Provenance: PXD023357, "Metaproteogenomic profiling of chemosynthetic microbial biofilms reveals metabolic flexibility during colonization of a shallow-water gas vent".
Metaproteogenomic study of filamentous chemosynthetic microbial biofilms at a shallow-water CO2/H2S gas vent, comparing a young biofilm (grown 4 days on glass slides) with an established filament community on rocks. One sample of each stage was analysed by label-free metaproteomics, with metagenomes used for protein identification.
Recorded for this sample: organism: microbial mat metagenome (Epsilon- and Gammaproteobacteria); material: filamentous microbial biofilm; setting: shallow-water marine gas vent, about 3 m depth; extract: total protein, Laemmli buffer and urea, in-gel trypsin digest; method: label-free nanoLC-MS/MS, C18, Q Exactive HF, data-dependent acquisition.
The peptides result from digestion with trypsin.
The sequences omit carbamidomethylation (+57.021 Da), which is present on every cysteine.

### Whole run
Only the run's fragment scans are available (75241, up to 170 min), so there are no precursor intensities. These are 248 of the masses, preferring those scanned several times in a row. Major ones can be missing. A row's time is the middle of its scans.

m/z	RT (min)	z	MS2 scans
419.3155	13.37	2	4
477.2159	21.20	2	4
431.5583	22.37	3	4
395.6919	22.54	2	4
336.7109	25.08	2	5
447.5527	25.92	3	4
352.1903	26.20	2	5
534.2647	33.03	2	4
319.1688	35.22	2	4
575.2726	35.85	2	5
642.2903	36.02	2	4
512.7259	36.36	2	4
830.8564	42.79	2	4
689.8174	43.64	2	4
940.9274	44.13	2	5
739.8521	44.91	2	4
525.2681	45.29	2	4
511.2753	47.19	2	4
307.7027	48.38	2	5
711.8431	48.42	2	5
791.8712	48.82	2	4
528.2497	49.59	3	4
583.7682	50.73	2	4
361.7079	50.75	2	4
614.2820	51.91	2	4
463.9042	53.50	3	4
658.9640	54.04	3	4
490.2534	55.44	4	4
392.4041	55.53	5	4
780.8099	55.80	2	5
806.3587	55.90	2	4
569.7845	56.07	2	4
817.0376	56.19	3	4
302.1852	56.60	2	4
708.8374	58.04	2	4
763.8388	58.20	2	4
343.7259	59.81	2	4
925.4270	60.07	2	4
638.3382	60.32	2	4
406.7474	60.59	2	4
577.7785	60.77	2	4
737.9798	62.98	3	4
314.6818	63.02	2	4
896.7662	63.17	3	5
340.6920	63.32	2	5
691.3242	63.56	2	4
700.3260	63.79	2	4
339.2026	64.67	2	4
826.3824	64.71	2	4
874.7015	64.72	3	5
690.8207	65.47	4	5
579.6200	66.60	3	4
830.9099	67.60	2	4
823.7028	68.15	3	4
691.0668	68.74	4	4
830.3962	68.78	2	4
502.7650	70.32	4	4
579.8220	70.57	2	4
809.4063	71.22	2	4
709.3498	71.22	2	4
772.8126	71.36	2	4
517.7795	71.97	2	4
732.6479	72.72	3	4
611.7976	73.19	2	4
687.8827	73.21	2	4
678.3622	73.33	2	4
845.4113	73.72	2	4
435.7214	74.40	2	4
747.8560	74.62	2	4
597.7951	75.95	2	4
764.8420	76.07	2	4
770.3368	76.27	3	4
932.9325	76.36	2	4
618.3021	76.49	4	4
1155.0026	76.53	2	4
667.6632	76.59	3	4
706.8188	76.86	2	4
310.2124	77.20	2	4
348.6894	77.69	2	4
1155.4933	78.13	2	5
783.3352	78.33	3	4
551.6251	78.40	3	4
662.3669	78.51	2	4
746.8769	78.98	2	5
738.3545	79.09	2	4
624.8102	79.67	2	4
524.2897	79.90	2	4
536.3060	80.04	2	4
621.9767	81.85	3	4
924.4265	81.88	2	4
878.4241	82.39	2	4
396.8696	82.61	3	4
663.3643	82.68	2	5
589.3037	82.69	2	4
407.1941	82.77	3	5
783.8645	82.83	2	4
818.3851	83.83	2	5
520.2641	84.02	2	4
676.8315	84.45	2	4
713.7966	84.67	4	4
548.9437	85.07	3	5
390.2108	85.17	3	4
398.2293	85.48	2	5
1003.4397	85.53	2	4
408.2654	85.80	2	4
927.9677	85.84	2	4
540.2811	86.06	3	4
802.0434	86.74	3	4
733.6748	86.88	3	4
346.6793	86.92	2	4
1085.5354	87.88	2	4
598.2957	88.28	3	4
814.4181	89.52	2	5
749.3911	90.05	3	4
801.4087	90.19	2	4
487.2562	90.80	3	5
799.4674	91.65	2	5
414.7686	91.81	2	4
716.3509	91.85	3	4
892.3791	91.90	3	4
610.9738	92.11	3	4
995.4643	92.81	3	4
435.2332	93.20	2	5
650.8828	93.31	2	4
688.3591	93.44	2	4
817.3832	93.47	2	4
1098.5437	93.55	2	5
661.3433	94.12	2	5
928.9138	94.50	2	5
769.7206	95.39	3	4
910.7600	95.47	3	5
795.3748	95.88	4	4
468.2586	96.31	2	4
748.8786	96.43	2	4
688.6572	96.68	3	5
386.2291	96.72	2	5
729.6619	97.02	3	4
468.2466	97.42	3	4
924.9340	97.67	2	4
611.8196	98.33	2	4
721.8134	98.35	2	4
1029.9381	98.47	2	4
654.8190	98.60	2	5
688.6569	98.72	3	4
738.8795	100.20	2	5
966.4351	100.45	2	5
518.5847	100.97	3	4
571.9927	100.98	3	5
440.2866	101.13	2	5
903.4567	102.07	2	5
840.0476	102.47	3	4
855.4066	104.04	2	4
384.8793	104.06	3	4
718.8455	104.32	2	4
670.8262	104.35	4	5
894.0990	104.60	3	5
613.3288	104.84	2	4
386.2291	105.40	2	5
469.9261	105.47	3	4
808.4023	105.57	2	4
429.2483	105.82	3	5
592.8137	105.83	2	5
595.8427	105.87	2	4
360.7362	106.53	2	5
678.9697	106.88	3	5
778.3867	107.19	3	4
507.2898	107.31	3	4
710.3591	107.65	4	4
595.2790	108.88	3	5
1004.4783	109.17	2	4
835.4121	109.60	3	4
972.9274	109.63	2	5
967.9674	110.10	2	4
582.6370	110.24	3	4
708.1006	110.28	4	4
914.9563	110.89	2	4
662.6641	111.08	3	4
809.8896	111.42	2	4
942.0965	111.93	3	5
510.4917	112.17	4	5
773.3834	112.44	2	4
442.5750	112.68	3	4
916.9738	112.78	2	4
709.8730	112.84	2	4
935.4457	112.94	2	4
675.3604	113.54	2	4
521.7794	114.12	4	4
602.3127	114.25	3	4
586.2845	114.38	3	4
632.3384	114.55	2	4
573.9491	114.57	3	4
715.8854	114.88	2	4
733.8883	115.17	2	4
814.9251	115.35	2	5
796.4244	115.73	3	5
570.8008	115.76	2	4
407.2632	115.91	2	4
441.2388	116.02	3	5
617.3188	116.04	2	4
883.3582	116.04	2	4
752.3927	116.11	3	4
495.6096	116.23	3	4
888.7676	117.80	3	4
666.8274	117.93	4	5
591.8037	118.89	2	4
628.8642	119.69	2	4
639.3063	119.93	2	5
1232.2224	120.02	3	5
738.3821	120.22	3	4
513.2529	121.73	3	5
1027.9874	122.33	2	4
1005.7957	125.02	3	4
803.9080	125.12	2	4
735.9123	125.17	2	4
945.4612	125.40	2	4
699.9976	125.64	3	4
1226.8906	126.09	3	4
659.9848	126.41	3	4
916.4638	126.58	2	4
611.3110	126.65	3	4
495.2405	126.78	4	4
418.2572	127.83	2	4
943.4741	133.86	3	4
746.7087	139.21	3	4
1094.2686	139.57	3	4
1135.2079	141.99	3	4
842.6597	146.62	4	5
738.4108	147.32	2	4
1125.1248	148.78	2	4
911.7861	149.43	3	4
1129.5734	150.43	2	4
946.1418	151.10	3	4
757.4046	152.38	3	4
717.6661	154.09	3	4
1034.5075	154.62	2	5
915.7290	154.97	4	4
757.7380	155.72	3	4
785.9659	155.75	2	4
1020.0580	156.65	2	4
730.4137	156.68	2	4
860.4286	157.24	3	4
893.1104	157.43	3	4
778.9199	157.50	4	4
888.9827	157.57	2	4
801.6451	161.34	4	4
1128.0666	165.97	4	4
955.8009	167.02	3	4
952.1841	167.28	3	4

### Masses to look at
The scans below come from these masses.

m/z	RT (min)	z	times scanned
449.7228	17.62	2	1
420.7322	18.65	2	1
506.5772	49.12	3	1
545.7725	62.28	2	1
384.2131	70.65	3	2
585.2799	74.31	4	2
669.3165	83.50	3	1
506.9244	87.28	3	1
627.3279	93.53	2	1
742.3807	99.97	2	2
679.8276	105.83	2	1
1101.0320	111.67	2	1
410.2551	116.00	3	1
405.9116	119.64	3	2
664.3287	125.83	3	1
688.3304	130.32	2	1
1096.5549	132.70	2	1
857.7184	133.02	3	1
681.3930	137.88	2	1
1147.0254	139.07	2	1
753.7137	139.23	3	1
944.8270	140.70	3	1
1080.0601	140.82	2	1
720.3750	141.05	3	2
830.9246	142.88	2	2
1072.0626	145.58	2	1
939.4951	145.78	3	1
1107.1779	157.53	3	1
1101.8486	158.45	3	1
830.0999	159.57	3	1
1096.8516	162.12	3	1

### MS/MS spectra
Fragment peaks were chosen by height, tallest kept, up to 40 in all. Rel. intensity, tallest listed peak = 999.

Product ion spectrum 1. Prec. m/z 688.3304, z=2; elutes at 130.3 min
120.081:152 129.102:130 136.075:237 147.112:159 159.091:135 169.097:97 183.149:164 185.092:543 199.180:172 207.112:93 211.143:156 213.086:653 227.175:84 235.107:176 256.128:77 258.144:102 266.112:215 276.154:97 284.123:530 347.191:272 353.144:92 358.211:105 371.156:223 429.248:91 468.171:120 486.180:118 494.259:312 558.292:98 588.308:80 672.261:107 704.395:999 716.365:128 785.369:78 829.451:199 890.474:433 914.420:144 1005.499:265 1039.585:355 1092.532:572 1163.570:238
Annotated peaks:
120.08 → Imm-F
129.10 → y1-H2O
147.11 → y1
159.09 → Imm-W
169.10 → int(PA)
183.15 → int(PL-CO)
185.09 → a2
211.14 → int(PL)
213.09 → b2
256.13 → a3
258.14 → y2-H2O
266.11 → b3-H2O
276.15 → y2
284.12 → b3
347.19 → y3
353.14 → b4-H2O
358.21 → int(PLF)
371.16 → b4
429.25 → int(PLFA)
468.17 → b5-H2O
486.18 → b5
494.26 → y4
558.29 → int(PLFAE)
672.26 → b6
704.40 → y6
890.47 → y7
1005.50 → y8
1092.53 → y9
1163.57 → y10
Best match: DPASDWPLFAEK
Chance of being right: 0.99

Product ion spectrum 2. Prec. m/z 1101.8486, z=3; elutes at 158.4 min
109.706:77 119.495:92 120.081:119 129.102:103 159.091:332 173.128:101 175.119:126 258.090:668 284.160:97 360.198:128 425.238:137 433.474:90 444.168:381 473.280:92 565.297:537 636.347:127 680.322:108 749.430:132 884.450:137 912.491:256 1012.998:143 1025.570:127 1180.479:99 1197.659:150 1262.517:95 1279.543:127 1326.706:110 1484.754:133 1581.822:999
Annotated peaks:
159.09 → Imm-W
175.12 → y1
258.09 → int(PC)
360.20 → y3
444.17 → int(PCW)
473.28 → y4
636.35 → y5
749.43 → y6
884.45 → y15^2
912.49 → y7
1013.00 → y17^2
1025.57 → y8
1180.48 → b11
1197.66 → y10
1262.52 → b12-NH3
1279.54 → b12
1326.71 → y11
1484.75 → y13
1581.82 → y14
Best match: MSNSAGM(+15.99)ADLWVPCWPGTETALYLYLANR
Chance of being right: 0.70
Alternative assignments: M(+15.99)SNSAGMADLWVPCWPGTETALYLYLANR - 0.25
The doubt is over which residue is modified.

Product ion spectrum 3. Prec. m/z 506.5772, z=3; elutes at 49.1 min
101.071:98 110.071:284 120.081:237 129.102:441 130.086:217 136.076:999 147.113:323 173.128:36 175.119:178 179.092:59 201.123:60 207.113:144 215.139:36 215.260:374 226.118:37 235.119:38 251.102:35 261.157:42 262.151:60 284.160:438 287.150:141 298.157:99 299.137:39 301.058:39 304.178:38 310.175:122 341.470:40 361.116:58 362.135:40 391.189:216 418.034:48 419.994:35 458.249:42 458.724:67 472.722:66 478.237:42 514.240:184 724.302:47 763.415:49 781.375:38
Annotated peaks:
110.07 → Imm-H
120.08 → Imm-F
129.10 → y1-H2O
130.09 → y1-NH3
136.08 → Imm-Y
147.11 → y1
287.15 → b2-NH3
298.16 → b5^2
304.18 → b2
310.18 → y2
391.19 → b7^2
458.25 → b4
472.72 → b8^2
514.24 → b9-H2O^2
781.38 → b7
Best match: FRPGHADYTYYK
Chance of being right: 0.99

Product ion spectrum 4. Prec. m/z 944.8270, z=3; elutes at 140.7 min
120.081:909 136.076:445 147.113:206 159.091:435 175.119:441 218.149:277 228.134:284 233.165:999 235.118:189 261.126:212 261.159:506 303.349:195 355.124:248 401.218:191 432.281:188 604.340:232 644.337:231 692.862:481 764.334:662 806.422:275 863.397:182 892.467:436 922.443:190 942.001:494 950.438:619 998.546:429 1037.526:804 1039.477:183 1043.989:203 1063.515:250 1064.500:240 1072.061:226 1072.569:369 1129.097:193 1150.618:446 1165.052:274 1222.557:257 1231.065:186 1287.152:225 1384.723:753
Annotated peaks:
120.08 → Imm-F
136.08 → Imm-Y
147.11 → y1
218.15 → y2
228.13 → int(LN)
233.17 → a2
235.12 → int(PH)
261.13 → int(LM(+15.99))
261.16 → b2
432.28 → y4
644.34 → y12^2
692.86 → y13^2
806.42 → y15^2
892.47 → y17^2
942.00 → y18^2
998.55 → y19^2
1037.53 → y10
1072.06 → y20^2
1072.57 → y20^2 isotope
1150.62 → y11
1384.72 → y13
Best match: FLNDSLM(+15.99)LVTALNPHIGYENAATIAK
Chance of being right: 0.99

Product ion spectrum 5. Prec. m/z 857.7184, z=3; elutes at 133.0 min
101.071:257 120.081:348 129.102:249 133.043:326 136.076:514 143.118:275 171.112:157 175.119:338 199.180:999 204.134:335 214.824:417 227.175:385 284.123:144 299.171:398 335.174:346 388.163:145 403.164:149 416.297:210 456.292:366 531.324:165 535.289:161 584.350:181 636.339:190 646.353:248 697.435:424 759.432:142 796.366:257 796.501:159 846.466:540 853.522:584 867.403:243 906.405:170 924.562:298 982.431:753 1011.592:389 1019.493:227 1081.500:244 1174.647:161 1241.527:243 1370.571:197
Annotated peaks:
101.07 → Imm-Q
129.10 → y1-H2O
133.04 → Imm-C(cam)
143.12 → a2
171.11 → b2
204.13 → y2
299.17 → b3
335.17 → y3
388.16 → int(CIN)
403.16 → int(LEC)
535.29 → y5
636.34 → y6
796.37 → y7
867.40 → y8
982.43 → y9
1081.50 → y10
1241.53 → y11
1370.57 → y12
Best match: GLQLECINCLECVDACTTVMGK
Chance of being right: 0.99

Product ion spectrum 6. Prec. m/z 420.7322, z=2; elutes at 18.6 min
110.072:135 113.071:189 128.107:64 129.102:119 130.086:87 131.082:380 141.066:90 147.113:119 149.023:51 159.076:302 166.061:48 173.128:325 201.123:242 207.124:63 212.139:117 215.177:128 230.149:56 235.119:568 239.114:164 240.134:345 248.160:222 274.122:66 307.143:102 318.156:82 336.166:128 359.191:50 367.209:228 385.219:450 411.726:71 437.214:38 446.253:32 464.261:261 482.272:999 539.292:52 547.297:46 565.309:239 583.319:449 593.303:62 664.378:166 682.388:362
Annotated peaks:
110.07 → Imm-H
129.10 → y1-H2O
130.09 → y1-NH3
131.08 → a2
141.07 → b2-H2O
147.11 → y1
159.08 → b2
173.13 → int(TV-CO)
201.12 → int(TV)
207.12 → int(PH-CO)
230.15 → a3
235.12 → int(PH)
239.11 → int(HT)
240.13 → b3-H2O
248.16 → y2
318.16 → int(TPH-H2O)
336.17 → int(TPH)
359.19 → b4
367.21 → y3-H2O
385.22 → y3
411.73 → precursor-H2O^2
437.21 → int(TPHT)
464.26 → y4-H2O
482.27 → y4
565.31 → y5-H2O
583.32 → y5
593.30 → b6
664.38 → y6-H2O
682.39 → y6
Best match: GTVTPHTK
Chance of being right: 0.99

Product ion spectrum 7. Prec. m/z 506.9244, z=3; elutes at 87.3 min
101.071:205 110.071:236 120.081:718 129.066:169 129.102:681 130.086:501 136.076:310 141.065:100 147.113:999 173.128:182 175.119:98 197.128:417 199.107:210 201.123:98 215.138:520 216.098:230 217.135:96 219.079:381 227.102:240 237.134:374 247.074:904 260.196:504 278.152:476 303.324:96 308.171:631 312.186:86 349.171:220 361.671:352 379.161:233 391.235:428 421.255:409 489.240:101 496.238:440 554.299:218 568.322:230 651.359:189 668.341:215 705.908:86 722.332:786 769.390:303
Annotated peaks:
101.07 → Imm-Q
110.07 → Imm-H
120.08 → Imm-F
129.10 → y1-H2O
130.09 → y1-NH3
147.11 → y1
199.11 → int(PE-CO)
227.10 → int(PE)
237.13 → b2
308.17 → b3
349.17 → y3
361.67 → y6^2
421.26 → b4
496.24 → y4
568.32 → b5
651.36 → b6-H2O
722.33 → y6
Best match: VHAIFTQPEFSDK
Chance of being right: 0.99

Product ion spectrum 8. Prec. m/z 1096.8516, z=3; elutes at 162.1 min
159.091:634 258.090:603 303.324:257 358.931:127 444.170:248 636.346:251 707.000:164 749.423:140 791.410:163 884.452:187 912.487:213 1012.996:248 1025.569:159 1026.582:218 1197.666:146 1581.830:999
Annotated peaks:
159.09 → Imm-W
258.09 → int(PC)
444.17 → int(PCW)
636.35 → y5
749.42 → y6
791.41 → y14^2
884.45 → y15^2
912.49 → y7
1013.00 → y17^2
1025.57 → y8
1197.67 → y10
1581.83 → y14
Best match: MSNSAGMADLWVPCWPGTETALYLYLANR with an M+1 precursor
Chance of being right: 0.90

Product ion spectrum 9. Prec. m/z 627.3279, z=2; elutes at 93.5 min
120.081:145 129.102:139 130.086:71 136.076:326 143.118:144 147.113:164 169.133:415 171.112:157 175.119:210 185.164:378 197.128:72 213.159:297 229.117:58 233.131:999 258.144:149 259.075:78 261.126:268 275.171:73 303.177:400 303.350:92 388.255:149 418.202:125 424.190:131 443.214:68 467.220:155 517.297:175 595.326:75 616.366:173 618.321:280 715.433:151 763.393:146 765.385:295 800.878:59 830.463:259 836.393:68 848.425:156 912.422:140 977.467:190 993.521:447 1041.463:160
Annotated peaks:
129.10 → y1-H2O
130.09 → y1-NH3
136.08 → Imm-Y
147.11 → y1
197.13 → b2-CH4SO
229.12 → int(VE)
233.13 → a2
258.14 → y2-NH3
261.13 → b2
275.17 → y2
388.26 → y3
424.19 → b3
443.21 → int(DVVE)
517.30 → y4
595.33 → precursor-CH4SO^2
616.37 → y5
618.32 → precursor-H2O^2
715.43 → y6
830.46 → y7
993.52 → y8
Best match: M(+15.99)LYDVVEIQK
Chance of being right: 0.99

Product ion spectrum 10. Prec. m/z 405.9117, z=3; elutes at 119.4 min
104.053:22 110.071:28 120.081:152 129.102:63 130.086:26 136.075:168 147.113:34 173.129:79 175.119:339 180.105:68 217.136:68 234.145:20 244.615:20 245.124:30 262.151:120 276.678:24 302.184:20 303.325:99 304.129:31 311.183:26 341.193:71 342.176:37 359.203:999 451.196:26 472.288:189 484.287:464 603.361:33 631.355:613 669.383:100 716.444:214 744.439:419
Annotated peaks:
120.08 → b2-NH3^2
175.12 → y1
180.11 → y3^2
245.12 → y2-NH3
262.15 → y2
341.19 → y3-H2O
342.18 → y3-NH3
359.20 → y3
472.29 → y4
484.29 → b4
603.36 → a5
631.36 → b5
716.44 → a6
744.44 → b6
Best match: VRIDFIIPSR
Chance of being right: 0.99

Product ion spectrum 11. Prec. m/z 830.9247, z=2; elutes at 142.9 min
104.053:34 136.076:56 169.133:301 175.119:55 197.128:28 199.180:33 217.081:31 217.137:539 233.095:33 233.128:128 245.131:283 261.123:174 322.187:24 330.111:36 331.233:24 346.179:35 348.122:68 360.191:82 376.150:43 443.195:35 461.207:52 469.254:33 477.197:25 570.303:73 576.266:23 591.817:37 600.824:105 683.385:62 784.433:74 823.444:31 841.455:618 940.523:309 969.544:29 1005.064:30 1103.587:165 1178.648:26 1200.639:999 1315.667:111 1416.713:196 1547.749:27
Annotated peaks: none
Best match: no reliable match

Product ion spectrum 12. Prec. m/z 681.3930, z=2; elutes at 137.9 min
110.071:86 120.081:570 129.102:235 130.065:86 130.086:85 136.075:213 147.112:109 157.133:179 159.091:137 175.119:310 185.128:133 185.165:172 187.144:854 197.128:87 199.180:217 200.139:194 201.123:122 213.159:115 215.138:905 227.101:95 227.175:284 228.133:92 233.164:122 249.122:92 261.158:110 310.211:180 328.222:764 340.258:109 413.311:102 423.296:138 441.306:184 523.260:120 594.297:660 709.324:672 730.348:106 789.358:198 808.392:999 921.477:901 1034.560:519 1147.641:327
Annotated peaks:
136.08 → Imm-Y
175.12 → y1
185.17 → int(LV-CO)
187.14 → a2
197.13 → b2-H2O
199.18 → int(LL-CO)
213.16 → int(LV)
215.14 → b2
227.18 → int(LL)
310.21 → b3-H2O
328.22 → b3
340.26 → int(LLL)
413.31 → a4
423.30 → b4-H2O
441.31 → b4
523.26 → y4
594.30 → y5
709.32 → y6
808.39 → y7
921.48 → y8
1034.56 → y9
1147.64 → y10
Best match: TLLLLVDAANYR
Chance of being right: 0.99

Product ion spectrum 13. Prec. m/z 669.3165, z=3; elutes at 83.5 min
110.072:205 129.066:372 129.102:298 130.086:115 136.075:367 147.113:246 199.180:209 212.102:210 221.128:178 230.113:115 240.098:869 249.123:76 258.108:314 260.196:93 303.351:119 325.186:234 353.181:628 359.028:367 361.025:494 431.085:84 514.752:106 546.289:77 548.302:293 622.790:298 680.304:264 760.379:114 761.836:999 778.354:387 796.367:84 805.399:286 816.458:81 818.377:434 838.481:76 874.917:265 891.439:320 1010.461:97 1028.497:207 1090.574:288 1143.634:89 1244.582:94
Annotated peaks:
110.07 → Imm-H
129.10 → y1-H2O
130.09 → y1-NH3
136.08 → Imm-Y
147.11 → y1
230.11 → a2
240.10 → b2-H2O
258.11 → b2
260.20 → y2
353.18 → b3-H2O
514.75 → y9^2
548.30 → y5
622.79 → y11^2
680.30 → y12^2
761.84 → y13^2
778.35 → y7
818.38 → y14^2
874.92 → y15^2
891.44 → y8
1028.50 → y9
1244.58 → y11
Best match: EQLLYDSEHIDDNSSIK
Chance of being right: 0.99

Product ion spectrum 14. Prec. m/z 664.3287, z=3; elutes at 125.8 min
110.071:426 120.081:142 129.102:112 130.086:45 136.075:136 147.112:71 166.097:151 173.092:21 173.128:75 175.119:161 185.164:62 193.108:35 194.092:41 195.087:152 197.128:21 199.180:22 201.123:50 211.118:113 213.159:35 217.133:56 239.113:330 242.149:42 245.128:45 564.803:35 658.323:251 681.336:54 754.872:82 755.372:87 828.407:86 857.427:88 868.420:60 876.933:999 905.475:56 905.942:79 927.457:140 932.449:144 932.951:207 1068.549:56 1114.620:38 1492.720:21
Annotated peaks:
110.07 → Imm-H
120.08 → Imm-F
136.08 → Imm-Y
175.12 → y1
211.12 → a2
217.13 → int(PF-CO)
239.11 → b2
245.13 → int(PF)
658.32 → precursor-H2O^3
681.34 → y10^2
754.87 → y11^2
755.37 → y11^2 isotope
828.41 → y12^2
857.43 → y6
868.42 → y13-NH3^2
876.93 → y13^2
927.46 → y14^2
Best match: HTPFFQGYRPQFYFR
Chance of being right: 0.75
Alternative assignments: HTPFFANYRPQFYFR - 0.15
Another sequence also explains some of the peaks.

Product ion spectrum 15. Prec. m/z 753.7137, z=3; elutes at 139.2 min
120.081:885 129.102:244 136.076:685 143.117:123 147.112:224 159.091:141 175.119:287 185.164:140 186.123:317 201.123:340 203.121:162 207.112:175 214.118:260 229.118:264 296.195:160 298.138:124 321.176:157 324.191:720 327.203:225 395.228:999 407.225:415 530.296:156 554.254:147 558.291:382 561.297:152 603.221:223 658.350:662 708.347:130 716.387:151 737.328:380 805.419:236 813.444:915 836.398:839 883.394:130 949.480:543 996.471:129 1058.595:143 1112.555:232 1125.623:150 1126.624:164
Annotated peaks:
120.08 → Imm-F
129.10 → y1-H2O
147.11 → y1
159.09 → Imm-W
186.12 → a2
214.12 → b2
298.14 → int(PAE)
327.20 → b3
407.23 → y8^2
554.25 → int(PAENAA)
603.22 → int(PM(+15.99)GWD)
716.39 → y7
813.44 → y8
Best match: NVLQPM(+15.99)GWDAFGLPAENAALK with an M+1 precursor
Chance of being right: 0.70
Alternative assignments: NVLQPMGW(+15.99)DAFGLPAENAALK with an M+1 precursor - 0.10; anything else - 0.20
The doubt is over which residue is modified.

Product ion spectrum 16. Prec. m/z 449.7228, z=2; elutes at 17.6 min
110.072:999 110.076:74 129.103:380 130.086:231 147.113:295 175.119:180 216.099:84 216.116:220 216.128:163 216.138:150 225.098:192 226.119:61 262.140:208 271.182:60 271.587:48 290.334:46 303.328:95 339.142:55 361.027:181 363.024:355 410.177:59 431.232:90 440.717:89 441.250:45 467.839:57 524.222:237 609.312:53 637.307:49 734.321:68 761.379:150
Annotated peaks:
110.07 → Imm-H
129.10 → y1-H2O
130.09 → y1-NH3
147.11 → y1
225.10 → b2
262.14 → y2
339.14 → b3
410.18 → b4
440.72 → precursor-H2O^2
524.22 → b5
609.31 → a6
637.31 → b6
734.32 → b7-H2O
761.38 → y7
Best match: HSNANIDK
Chance of being right: 0.99

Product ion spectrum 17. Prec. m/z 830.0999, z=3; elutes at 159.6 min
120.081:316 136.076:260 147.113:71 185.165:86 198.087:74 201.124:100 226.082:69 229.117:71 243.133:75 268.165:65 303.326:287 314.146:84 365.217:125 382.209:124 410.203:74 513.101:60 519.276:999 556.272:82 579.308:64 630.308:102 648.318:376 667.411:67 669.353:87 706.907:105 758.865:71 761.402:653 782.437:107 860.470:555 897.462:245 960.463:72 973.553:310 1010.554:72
Annotated peaks:
120.08 → Imm-F
147.11 → y1
201.12 → int(LD-CO)
226.08 → b2-NH3
229.12 → int(LD)
243.13 → int(IE)
314.15 → b3
410.20 → b4-NH3
519.28 → y5
556.27 → b5
630.31 → y6-H2O
648.32 → y6
669.35 → b6
761.40 → y7
782.44 → b7
860.47 → y8
897.46 → b8
973.55 → y9
1010.55 → b9
Best match: QNAIELLDLFDNEIVLEPSSTK
Chance of being right: 0.99

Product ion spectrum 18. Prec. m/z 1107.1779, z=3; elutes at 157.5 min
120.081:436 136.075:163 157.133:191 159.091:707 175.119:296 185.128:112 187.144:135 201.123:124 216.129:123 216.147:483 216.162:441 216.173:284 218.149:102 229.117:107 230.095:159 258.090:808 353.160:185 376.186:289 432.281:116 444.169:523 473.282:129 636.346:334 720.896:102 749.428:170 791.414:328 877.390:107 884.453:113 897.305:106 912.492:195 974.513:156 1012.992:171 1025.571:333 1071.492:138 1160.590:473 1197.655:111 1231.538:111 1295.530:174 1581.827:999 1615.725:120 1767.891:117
Annotated peaks:
136.08 → Imm-Y
157.13 → int(AL-CO)
159.09 → Imm-W
175.12 → y1
185.13 → int(AL)
201.12 → int(DL-CO)
229.12 → int(DL)
230.10 → int(PC-CO)
258.09 → int(PC)
444.17 → int(PCW)
473.28 → y4
636.35 → y5
749.43 → y6
791.41 → y14^2
884.45 → y15^2
897.31 → b9
912.49 → y7
1012.99 → y17^2
1025.57 → y8
1197.66 → y10
1231.54 → b12-CH4SO
1295.53 → b12
1581.83 → y14
1767.89 → y15
Best match: M(+15.99)SNSAGM(+15.99)ADLWVPCWPGTETALYLYLANR
Chance of being right: 0.90

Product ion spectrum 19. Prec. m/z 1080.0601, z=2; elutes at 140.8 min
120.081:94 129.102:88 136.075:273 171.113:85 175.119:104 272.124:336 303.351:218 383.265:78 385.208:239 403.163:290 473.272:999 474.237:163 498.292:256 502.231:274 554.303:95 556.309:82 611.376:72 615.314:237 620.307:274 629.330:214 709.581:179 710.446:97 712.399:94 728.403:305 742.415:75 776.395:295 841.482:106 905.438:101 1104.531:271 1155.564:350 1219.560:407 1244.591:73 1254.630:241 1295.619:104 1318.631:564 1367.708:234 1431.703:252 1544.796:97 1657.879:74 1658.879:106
Annotated peaks:
129.10 → y1-H2O
272.12 → int(VDG)
383.27 → int(GVLL)
385.21 → int(DGVL)
403.16 → b4
473.27 → y4
474.24 → a5
502.23 → b5
556.31 → y5-CH4SO
615.31 → b6
620.31 → y5
712.40 → y7-CH4SO
728.40 → b7
776.40 → y7
841.48 → b8
905.44 → y8
1104.53 → y10
1155.56 → y11-CH4SO
1219.56 → y11
1254.63 → y12-CH4SO
1318.63 → y12
1367.71 → y13-CH4SO
1431.70 → y13
1544.80 → y14
1657.88 → y15
1658.88 → y15 isotope
Best match: MVDGVLLLVDAQEGVM(+15.99)PQTK
Chance of being right: 0.99

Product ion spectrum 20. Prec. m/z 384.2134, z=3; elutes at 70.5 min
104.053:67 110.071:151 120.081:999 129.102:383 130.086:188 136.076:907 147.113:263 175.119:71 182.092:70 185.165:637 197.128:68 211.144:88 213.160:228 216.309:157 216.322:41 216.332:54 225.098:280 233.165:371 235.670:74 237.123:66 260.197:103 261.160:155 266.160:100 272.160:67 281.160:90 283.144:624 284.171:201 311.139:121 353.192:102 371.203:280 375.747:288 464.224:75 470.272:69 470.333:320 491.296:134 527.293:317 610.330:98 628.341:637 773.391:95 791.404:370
Annotated peaks:
110.07 → Imm-H
120.08 → Imm-F
129.10 → y1-H2O
130.09 → y1-NH3
136.08 → Imm-Y
147.11 → y1
185.17 → a2
213.16 → b2
225.10 → int(SH)
233.17 → int(LF-CO)
261.16 → int(LF)
266.16 → y2-H2O
283.14 → int(FY-CO)
284.17 → y2
311.14 → int(FY)
353.19 → y3-H2O
371.20 → y3
470.27 → y4
527.29 → y5
610.33 → y6-H2O
628.34 → y6
773.39 → y7-H2O
791.40 → y7
Best match: VLFYTGVSHK
Chance of being right: 0.99

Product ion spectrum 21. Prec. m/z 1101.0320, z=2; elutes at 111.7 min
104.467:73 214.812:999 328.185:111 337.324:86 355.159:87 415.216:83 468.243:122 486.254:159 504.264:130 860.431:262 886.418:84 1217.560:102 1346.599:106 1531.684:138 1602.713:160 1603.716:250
Annotated peaks:
328.19 → b3
415.22 → b4
468.24 → b5-H2O
486.25 → b5
504.26 → y4
860.43 → y8
1217.56 → y11
1346.60 → y12
1531.68 → y14
1602.71 → y15
1603.72 → y15 isotope
Best match: VLN(+0.98)SAIANAENNEGADIDELK
Chance of being right: 0.85
Alternative assignments: anything else - 0.15

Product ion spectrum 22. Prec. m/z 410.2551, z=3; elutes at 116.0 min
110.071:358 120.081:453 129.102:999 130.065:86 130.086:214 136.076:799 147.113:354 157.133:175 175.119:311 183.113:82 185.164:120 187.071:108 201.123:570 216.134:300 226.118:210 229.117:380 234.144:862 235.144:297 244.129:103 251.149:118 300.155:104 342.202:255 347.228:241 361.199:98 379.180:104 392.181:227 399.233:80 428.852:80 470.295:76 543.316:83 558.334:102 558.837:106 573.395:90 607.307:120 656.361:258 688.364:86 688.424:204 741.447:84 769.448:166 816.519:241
Annotated peaks: none
Best match: no peptide assigned

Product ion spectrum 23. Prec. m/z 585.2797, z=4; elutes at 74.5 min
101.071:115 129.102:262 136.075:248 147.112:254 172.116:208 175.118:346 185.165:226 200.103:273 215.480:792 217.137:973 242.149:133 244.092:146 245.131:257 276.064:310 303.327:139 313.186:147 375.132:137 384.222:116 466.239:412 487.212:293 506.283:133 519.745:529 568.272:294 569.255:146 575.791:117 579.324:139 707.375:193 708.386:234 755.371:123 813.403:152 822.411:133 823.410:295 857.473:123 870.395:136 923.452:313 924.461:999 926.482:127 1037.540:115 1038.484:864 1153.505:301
Annotated peaks:
101.07 → Imm-Q
129.10 → y1-H2O
147.11 → y1
375.13 → int(VCD)
487.21 → b4
519.75 → y9^2
568.27 → b5-H2O
569.26 → b5-NH3
755.37 → y6
813.40 → b7
870.40 → y7
926.48 → b8
1038.48 → y9
1153.51 → y10
Best match: DKDQVVQIVCDPADNT(+27.99)EVHK
Chance of being right: 0.35
Alternative assignments: anything else - 0.65

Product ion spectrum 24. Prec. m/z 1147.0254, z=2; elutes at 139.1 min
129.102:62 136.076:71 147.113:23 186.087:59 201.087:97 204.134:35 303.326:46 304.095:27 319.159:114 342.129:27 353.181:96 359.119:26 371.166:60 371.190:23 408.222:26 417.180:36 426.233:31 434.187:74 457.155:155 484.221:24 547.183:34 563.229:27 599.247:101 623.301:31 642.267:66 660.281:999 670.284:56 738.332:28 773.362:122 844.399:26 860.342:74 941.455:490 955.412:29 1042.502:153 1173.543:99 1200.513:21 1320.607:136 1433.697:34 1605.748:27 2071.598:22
Annotated peaks:
129.10 → y1-H2O
147.11 → y1
201.09 → b2
204.13 → y2
304.10 → int(GMD)
319.16 → y3
342.13 → int(PED)
353.18 → b4-H2O
359.12 → int(DAGD)
371.19 → b4
417.18 → int(LGMD)
434.19 → y4
457.16 → int(PEDN(+0.98))
484.22 → b5-H2O
563.23 → y5
599.25 → b6-H2O
623.30 → int(PALPED)
642.27 → y6-H2O
660.28 → y6
670.28 → b7-H2O
773.36 → y7
844.40 → y8
860.34 → b9
941.46 → y9
955.41 → b10-H2O
1042.50 → y10
1173.54 → y11
1320.61 → y12
1433.70 → y13
1605.75 → y15
Best match: EALGMDAGDIFMTPALPEDN(+0.98)GK
Chance of being right: 0.99

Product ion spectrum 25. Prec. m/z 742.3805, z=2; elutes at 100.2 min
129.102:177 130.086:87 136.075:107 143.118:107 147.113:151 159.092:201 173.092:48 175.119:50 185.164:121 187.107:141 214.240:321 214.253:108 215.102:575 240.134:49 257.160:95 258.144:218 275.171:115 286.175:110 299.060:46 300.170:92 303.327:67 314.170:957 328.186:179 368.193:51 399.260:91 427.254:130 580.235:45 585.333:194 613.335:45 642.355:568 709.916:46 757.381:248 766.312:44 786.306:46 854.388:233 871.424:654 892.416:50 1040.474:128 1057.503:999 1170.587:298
Annotated peaks:
129.10 → y1-H2O
130.09 → y1-NH3
147.11 → y1
159.09 → Imm-W
187.11 → a2
215.10 → b2
257.16 → y2-H2O
258.14 → y2-NH3
275.17 → y2
286.18 → a3
300.17 → int(LW)
314.17 → b3
328.19 → int(DVL)
368.19 → int(GPNV)
399.26 → a4
427.25 → b4
585.33 → y5
613.34 → b5
642.36 → y6
757.38 → y7
871.42 → y8
1040.47 → y9-NH3
1057.50 → y9
1170.59 → y10
Best match: VDVLWNDGPNVQK
Chance of being right: 0.99

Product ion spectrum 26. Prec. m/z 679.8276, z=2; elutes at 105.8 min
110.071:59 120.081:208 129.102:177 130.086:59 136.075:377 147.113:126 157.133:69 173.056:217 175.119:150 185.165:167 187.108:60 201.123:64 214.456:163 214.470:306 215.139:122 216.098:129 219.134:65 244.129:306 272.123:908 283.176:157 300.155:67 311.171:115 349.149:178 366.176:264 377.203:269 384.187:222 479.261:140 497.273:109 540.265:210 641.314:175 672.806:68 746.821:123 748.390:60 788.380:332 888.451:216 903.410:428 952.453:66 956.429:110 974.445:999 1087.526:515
Annotated peaks:
120.08 → Imm-F
129.10 → y1-H2O
130.09 → y1-NH3
136.08 → Imm-Y
147.11 → y1
173.06 → b2
244.13 → a3
272.12 → b3
300.16 → int(IAD)
377.20 → y3
540.27 → y4
641.31 → y5
788.38 → y6
903.41 → y7
956.43 → y8-H2O
974.45 → y8
1087.53 → y9
Best match: DGVIADFTYTEK
Chance of being right: 0.99

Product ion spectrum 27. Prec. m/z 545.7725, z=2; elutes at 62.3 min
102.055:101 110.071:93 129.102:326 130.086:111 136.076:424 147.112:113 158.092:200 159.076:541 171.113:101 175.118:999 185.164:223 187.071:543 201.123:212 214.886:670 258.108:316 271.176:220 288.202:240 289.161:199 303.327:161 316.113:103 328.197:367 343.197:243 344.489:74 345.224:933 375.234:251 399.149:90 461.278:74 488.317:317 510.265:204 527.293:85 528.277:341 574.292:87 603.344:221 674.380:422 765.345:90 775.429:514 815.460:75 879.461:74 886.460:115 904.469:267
Annotated peaks:
102.06 → Imm-E
158.09 → y1-NH3
159.08 → a2
175.12 → y1
187.07 → b2
201.12 → int(IS)
271.18 → y2-NH3
288.20 → y2
316.11 → b3
375.23 → y3
399.15 → b4-H2O
488.32 → y4
603.34 → y5
674.38 → y6
775.43 → y7
886.46 → y8-H2O
904.47 → y8
Best match: DAETADISLR
Chance of being right: 0.99

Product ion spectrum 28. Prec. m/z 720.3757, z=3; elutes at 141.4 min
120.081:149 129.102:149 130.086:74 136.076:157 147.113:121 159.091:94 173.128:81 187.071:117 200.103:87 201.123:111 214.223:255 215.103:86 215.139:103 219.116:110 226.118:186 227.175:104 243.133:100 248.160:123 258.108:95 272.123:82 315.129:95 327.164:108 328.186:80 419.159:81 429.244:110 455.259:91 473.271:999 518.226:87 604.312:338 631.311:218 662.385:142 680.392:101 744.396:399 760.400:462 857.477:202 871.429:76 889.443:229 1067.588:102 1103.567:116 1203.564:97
Annotated peaks:
129.10 → y1-H2O
130.09 → y1-NH3
147.11 → y1
187.07 → int(DA)
200.10 → int(AQ)
215.10 → int(VD)
219.12 → a2
226.12 → int(PQ)
227.18 → int(LL)
248.16 → y2
258.11 → int(QE)
272.12 → int(VDG)
315.13 → int(DAQ)
327.16 → int(PQT)
328.19 → int(LVD)
419.16 → b4
455.26 → y4-H2O
473.27 → y4
518.23 → b5
604.31 → y5
631.31 → b6
680.39 → b7-CH4SO
744.40 → b7
760.40 → y7
857.48 → b8
871.43 → y8-H2O
889.44 → y8
1203.56 → y11
Best match: M(+15.99)VDGVLLLVDAQEGVMPQTK
Chance of being right: 0.99

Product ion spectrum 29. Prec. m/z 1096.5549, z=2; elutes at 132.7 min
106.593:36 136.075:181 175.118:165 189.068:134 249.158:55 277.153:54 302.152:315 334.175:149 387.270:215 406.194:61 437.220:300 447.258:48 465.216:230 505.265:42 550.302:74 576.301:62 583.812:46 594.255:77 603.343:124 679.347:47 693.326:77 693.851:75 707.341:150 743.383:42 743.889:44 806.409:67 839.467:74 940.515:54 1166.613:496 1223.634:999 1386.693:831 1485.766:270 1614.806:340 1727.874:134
Annotated peaks:
136.08 → Imm-Y
175.12 → y1
189.07 → b2
249.16 → int(LY-CO)
277.15 → int(LY)
302.15 → b3
334.18 → int(GLY)
387.27 → y3
406.19 → int(YIE)
437.22 → a4
447.26 → int(GLYI)
465.22 → b4
505.27 → int(YIEV)
583.81 → y10^2
603.34 → y5
679.35 → a6
693.85 → y12^2
707.34 → b6
743.38 → y13^2
743.89 → y13^2 isotope
806.41 → b7
839.47 → y7
940.52 → y8
1166.61 → y10
1223.63 → y11
1386.69 → y12
1485.77 → y13
1614.81 → y14
Best match: MGLYIEVYGPETHVTDIVR
Chance of being right: 0.99

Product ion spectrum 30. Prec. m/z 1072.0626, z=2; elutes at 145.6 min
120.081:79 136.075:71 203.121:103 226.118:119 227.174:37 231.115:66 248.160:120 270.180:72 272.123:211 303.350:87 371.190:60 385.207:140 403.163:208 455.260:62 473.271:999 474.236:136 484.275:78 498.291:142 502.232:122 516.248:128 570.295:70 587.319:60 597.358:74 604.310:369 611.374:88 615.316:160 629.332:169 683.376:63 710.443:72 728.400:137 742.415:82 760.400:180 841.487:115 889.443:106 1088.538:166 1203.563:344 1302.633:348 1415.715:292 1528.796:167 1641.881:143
Compared with scan 28, this peptide measures about 15.99 Da lighter. Shared peaks include that scan's y2, y4, y5, y7, y8 and y11. Moved by the same mass: that scan's b4 to 403.16, b5 to 502.23, b6 to 615.32, b7 to 728.40, b8 to 841.49.
Annotated peaks:
203.12 → a2
226.12 → int(PQ)
227.17 → int(LL)
231.12 → b2
248.16 → y2
270.18 → int(GVL)
272.12 → int(VDG)
371.19 → int(VDGV)
385.21 → int(DGVL)
403.16 → b4
455.26 → y4-H2O
473.27 → y4
474.24 → a5
502.23 → b5
587.32 → a6
604.31 → y5
615.32 → b6
728.40 → b7
760.40 → y7
841.49 → b8
889.44 → y8
1088.54 → y10
1203.56 → y11
1302.63 → y12
1415.72 → y13
1528.80 → y14
1641.88 → y15
Best match: MVDGVLLLVDAQEGVMPQTK
Chance of being right: 0.99

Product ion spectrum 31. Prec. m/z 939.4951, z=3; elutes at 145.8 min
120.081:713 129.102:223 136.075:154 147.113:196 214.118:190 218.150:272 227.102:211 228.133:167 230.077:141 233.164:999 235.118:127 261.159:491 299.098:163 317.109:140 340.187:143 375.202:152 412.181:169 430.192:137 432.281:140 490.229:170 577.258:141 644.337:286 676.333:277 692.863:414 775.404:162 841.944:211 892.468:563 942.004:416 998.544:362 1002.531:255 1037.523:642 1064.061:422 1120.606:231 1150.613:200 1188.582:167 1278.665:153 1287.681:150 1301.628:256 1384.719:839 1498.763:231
Relative to scan 4, this peptide measures about 16.00 Da lighter. The peaks in common include that scan's y10, y11, y12^2, y13, y13^2, y17^2, y18^2 and y19^2. Shifted by that mass, divided by the ion's charge: scan 4's y20^2 to 1064.06.
Annotated peaks:
120.08 → Imm-F
129.10 → y1-H2O
136.08 → Imm-Y
147.11 → y1
218.15 → y2
228.13 → int(LN)
230.08 → int(ND)
233.16 → a2
235.12 → int(PH)
261.16 → b2
299.10 → int(NDS-H2O)
317.11 → int(NDS)
375.20 → b3
430.19 → int(LNDS)
432.28 → y4
490.23 → b4
577.26 → b5
644.34 → y12^2
692.86 → y13^2
841.94 → y16^2
892.47 → y17^2
942.00 → y18^2
998.54 → y19^2
1037.52 → y10
1064.06 → y20^2
1120.61 → y21^2
1150.61 → y11
1278.67 → y24^2
1384.72 → y13
1498.76 → y14
Best match: FLNDSLMLVTALNPHIGYENAATIAK
Chance of being right: 0.99

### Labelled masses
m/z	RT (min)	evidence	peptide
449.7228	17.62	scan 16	HSNANIDK
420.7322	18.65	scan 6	GTVTPHTK
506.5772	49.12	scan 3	FRPGHADYTYYK
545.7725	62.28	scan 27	DAETADISLR
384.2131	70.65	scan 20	VLFYTGVSHK
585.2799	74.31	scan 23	DKDQVVQIVCDPADNT(+27.99)EVHK (only a guess)
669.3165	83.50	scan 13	EQLLYDSEHIDDNSSIK
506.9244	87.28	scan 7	VHAIFTQPEFSDK
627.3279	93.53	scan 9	M(+15.99)LYDVVEIQK
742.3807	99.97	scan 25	VDVLWNDGPNVQK
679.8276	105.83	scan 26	DGVIADFTYTEK
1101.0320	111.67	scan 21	VLN(+0.98)SAIANAENNEGADIDELK
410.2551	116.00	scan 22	not assigned
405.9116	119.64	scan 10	VRIDFIIPSR
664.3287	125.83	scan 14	HTPFFQGYRPQFYFR (uncertain)
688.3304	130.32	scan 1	DPASDWPLFAEK
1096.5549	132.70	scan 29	MGLYIEVYGPETHVTDIVR
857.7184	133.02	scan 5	GLQLECINCLECVDACTTVMGK
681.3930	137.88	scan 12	TLLLLVDAANYR
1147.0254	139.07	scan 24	EALGMDAGDIFMTPALPEDN(+0.98)GK
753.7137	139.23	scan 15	NVLQPM(+15.99)GWDAFGLPAENAALK with an M+1 precursor (uncertain)
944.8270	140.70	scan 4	FLNDSLM(+15.99)LVTALNPHIGYENAATIAK
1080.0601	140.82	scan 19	MVDGVLLLVDAQEGVM(+15.99)PQTK
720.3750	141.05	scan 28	M(+15.99)VDGVLLLVDAQEGVMPQTK
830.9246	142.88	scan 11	not assigned
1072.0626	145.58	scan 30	MVDGVLLLVDAQEGVMPQTK
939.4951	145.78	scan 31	FLNDSLMLVTALNPHIGYENAATIAK
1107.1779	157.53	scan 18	M(+15.99)SNSAGM(+15.99)ADLWVPCWPGTETALYLYLANR
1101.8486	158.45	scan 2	MSNSAGM(+15.99)ADLWVPCWPGTETALYLYLANR (site uncertain)
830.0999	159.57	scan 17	QNAIELLDLFDNEIVLEPSSTK
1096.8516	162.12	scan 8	MSNSAGMADLWVPCWPGTETALYLYLANR with an M+1 precursor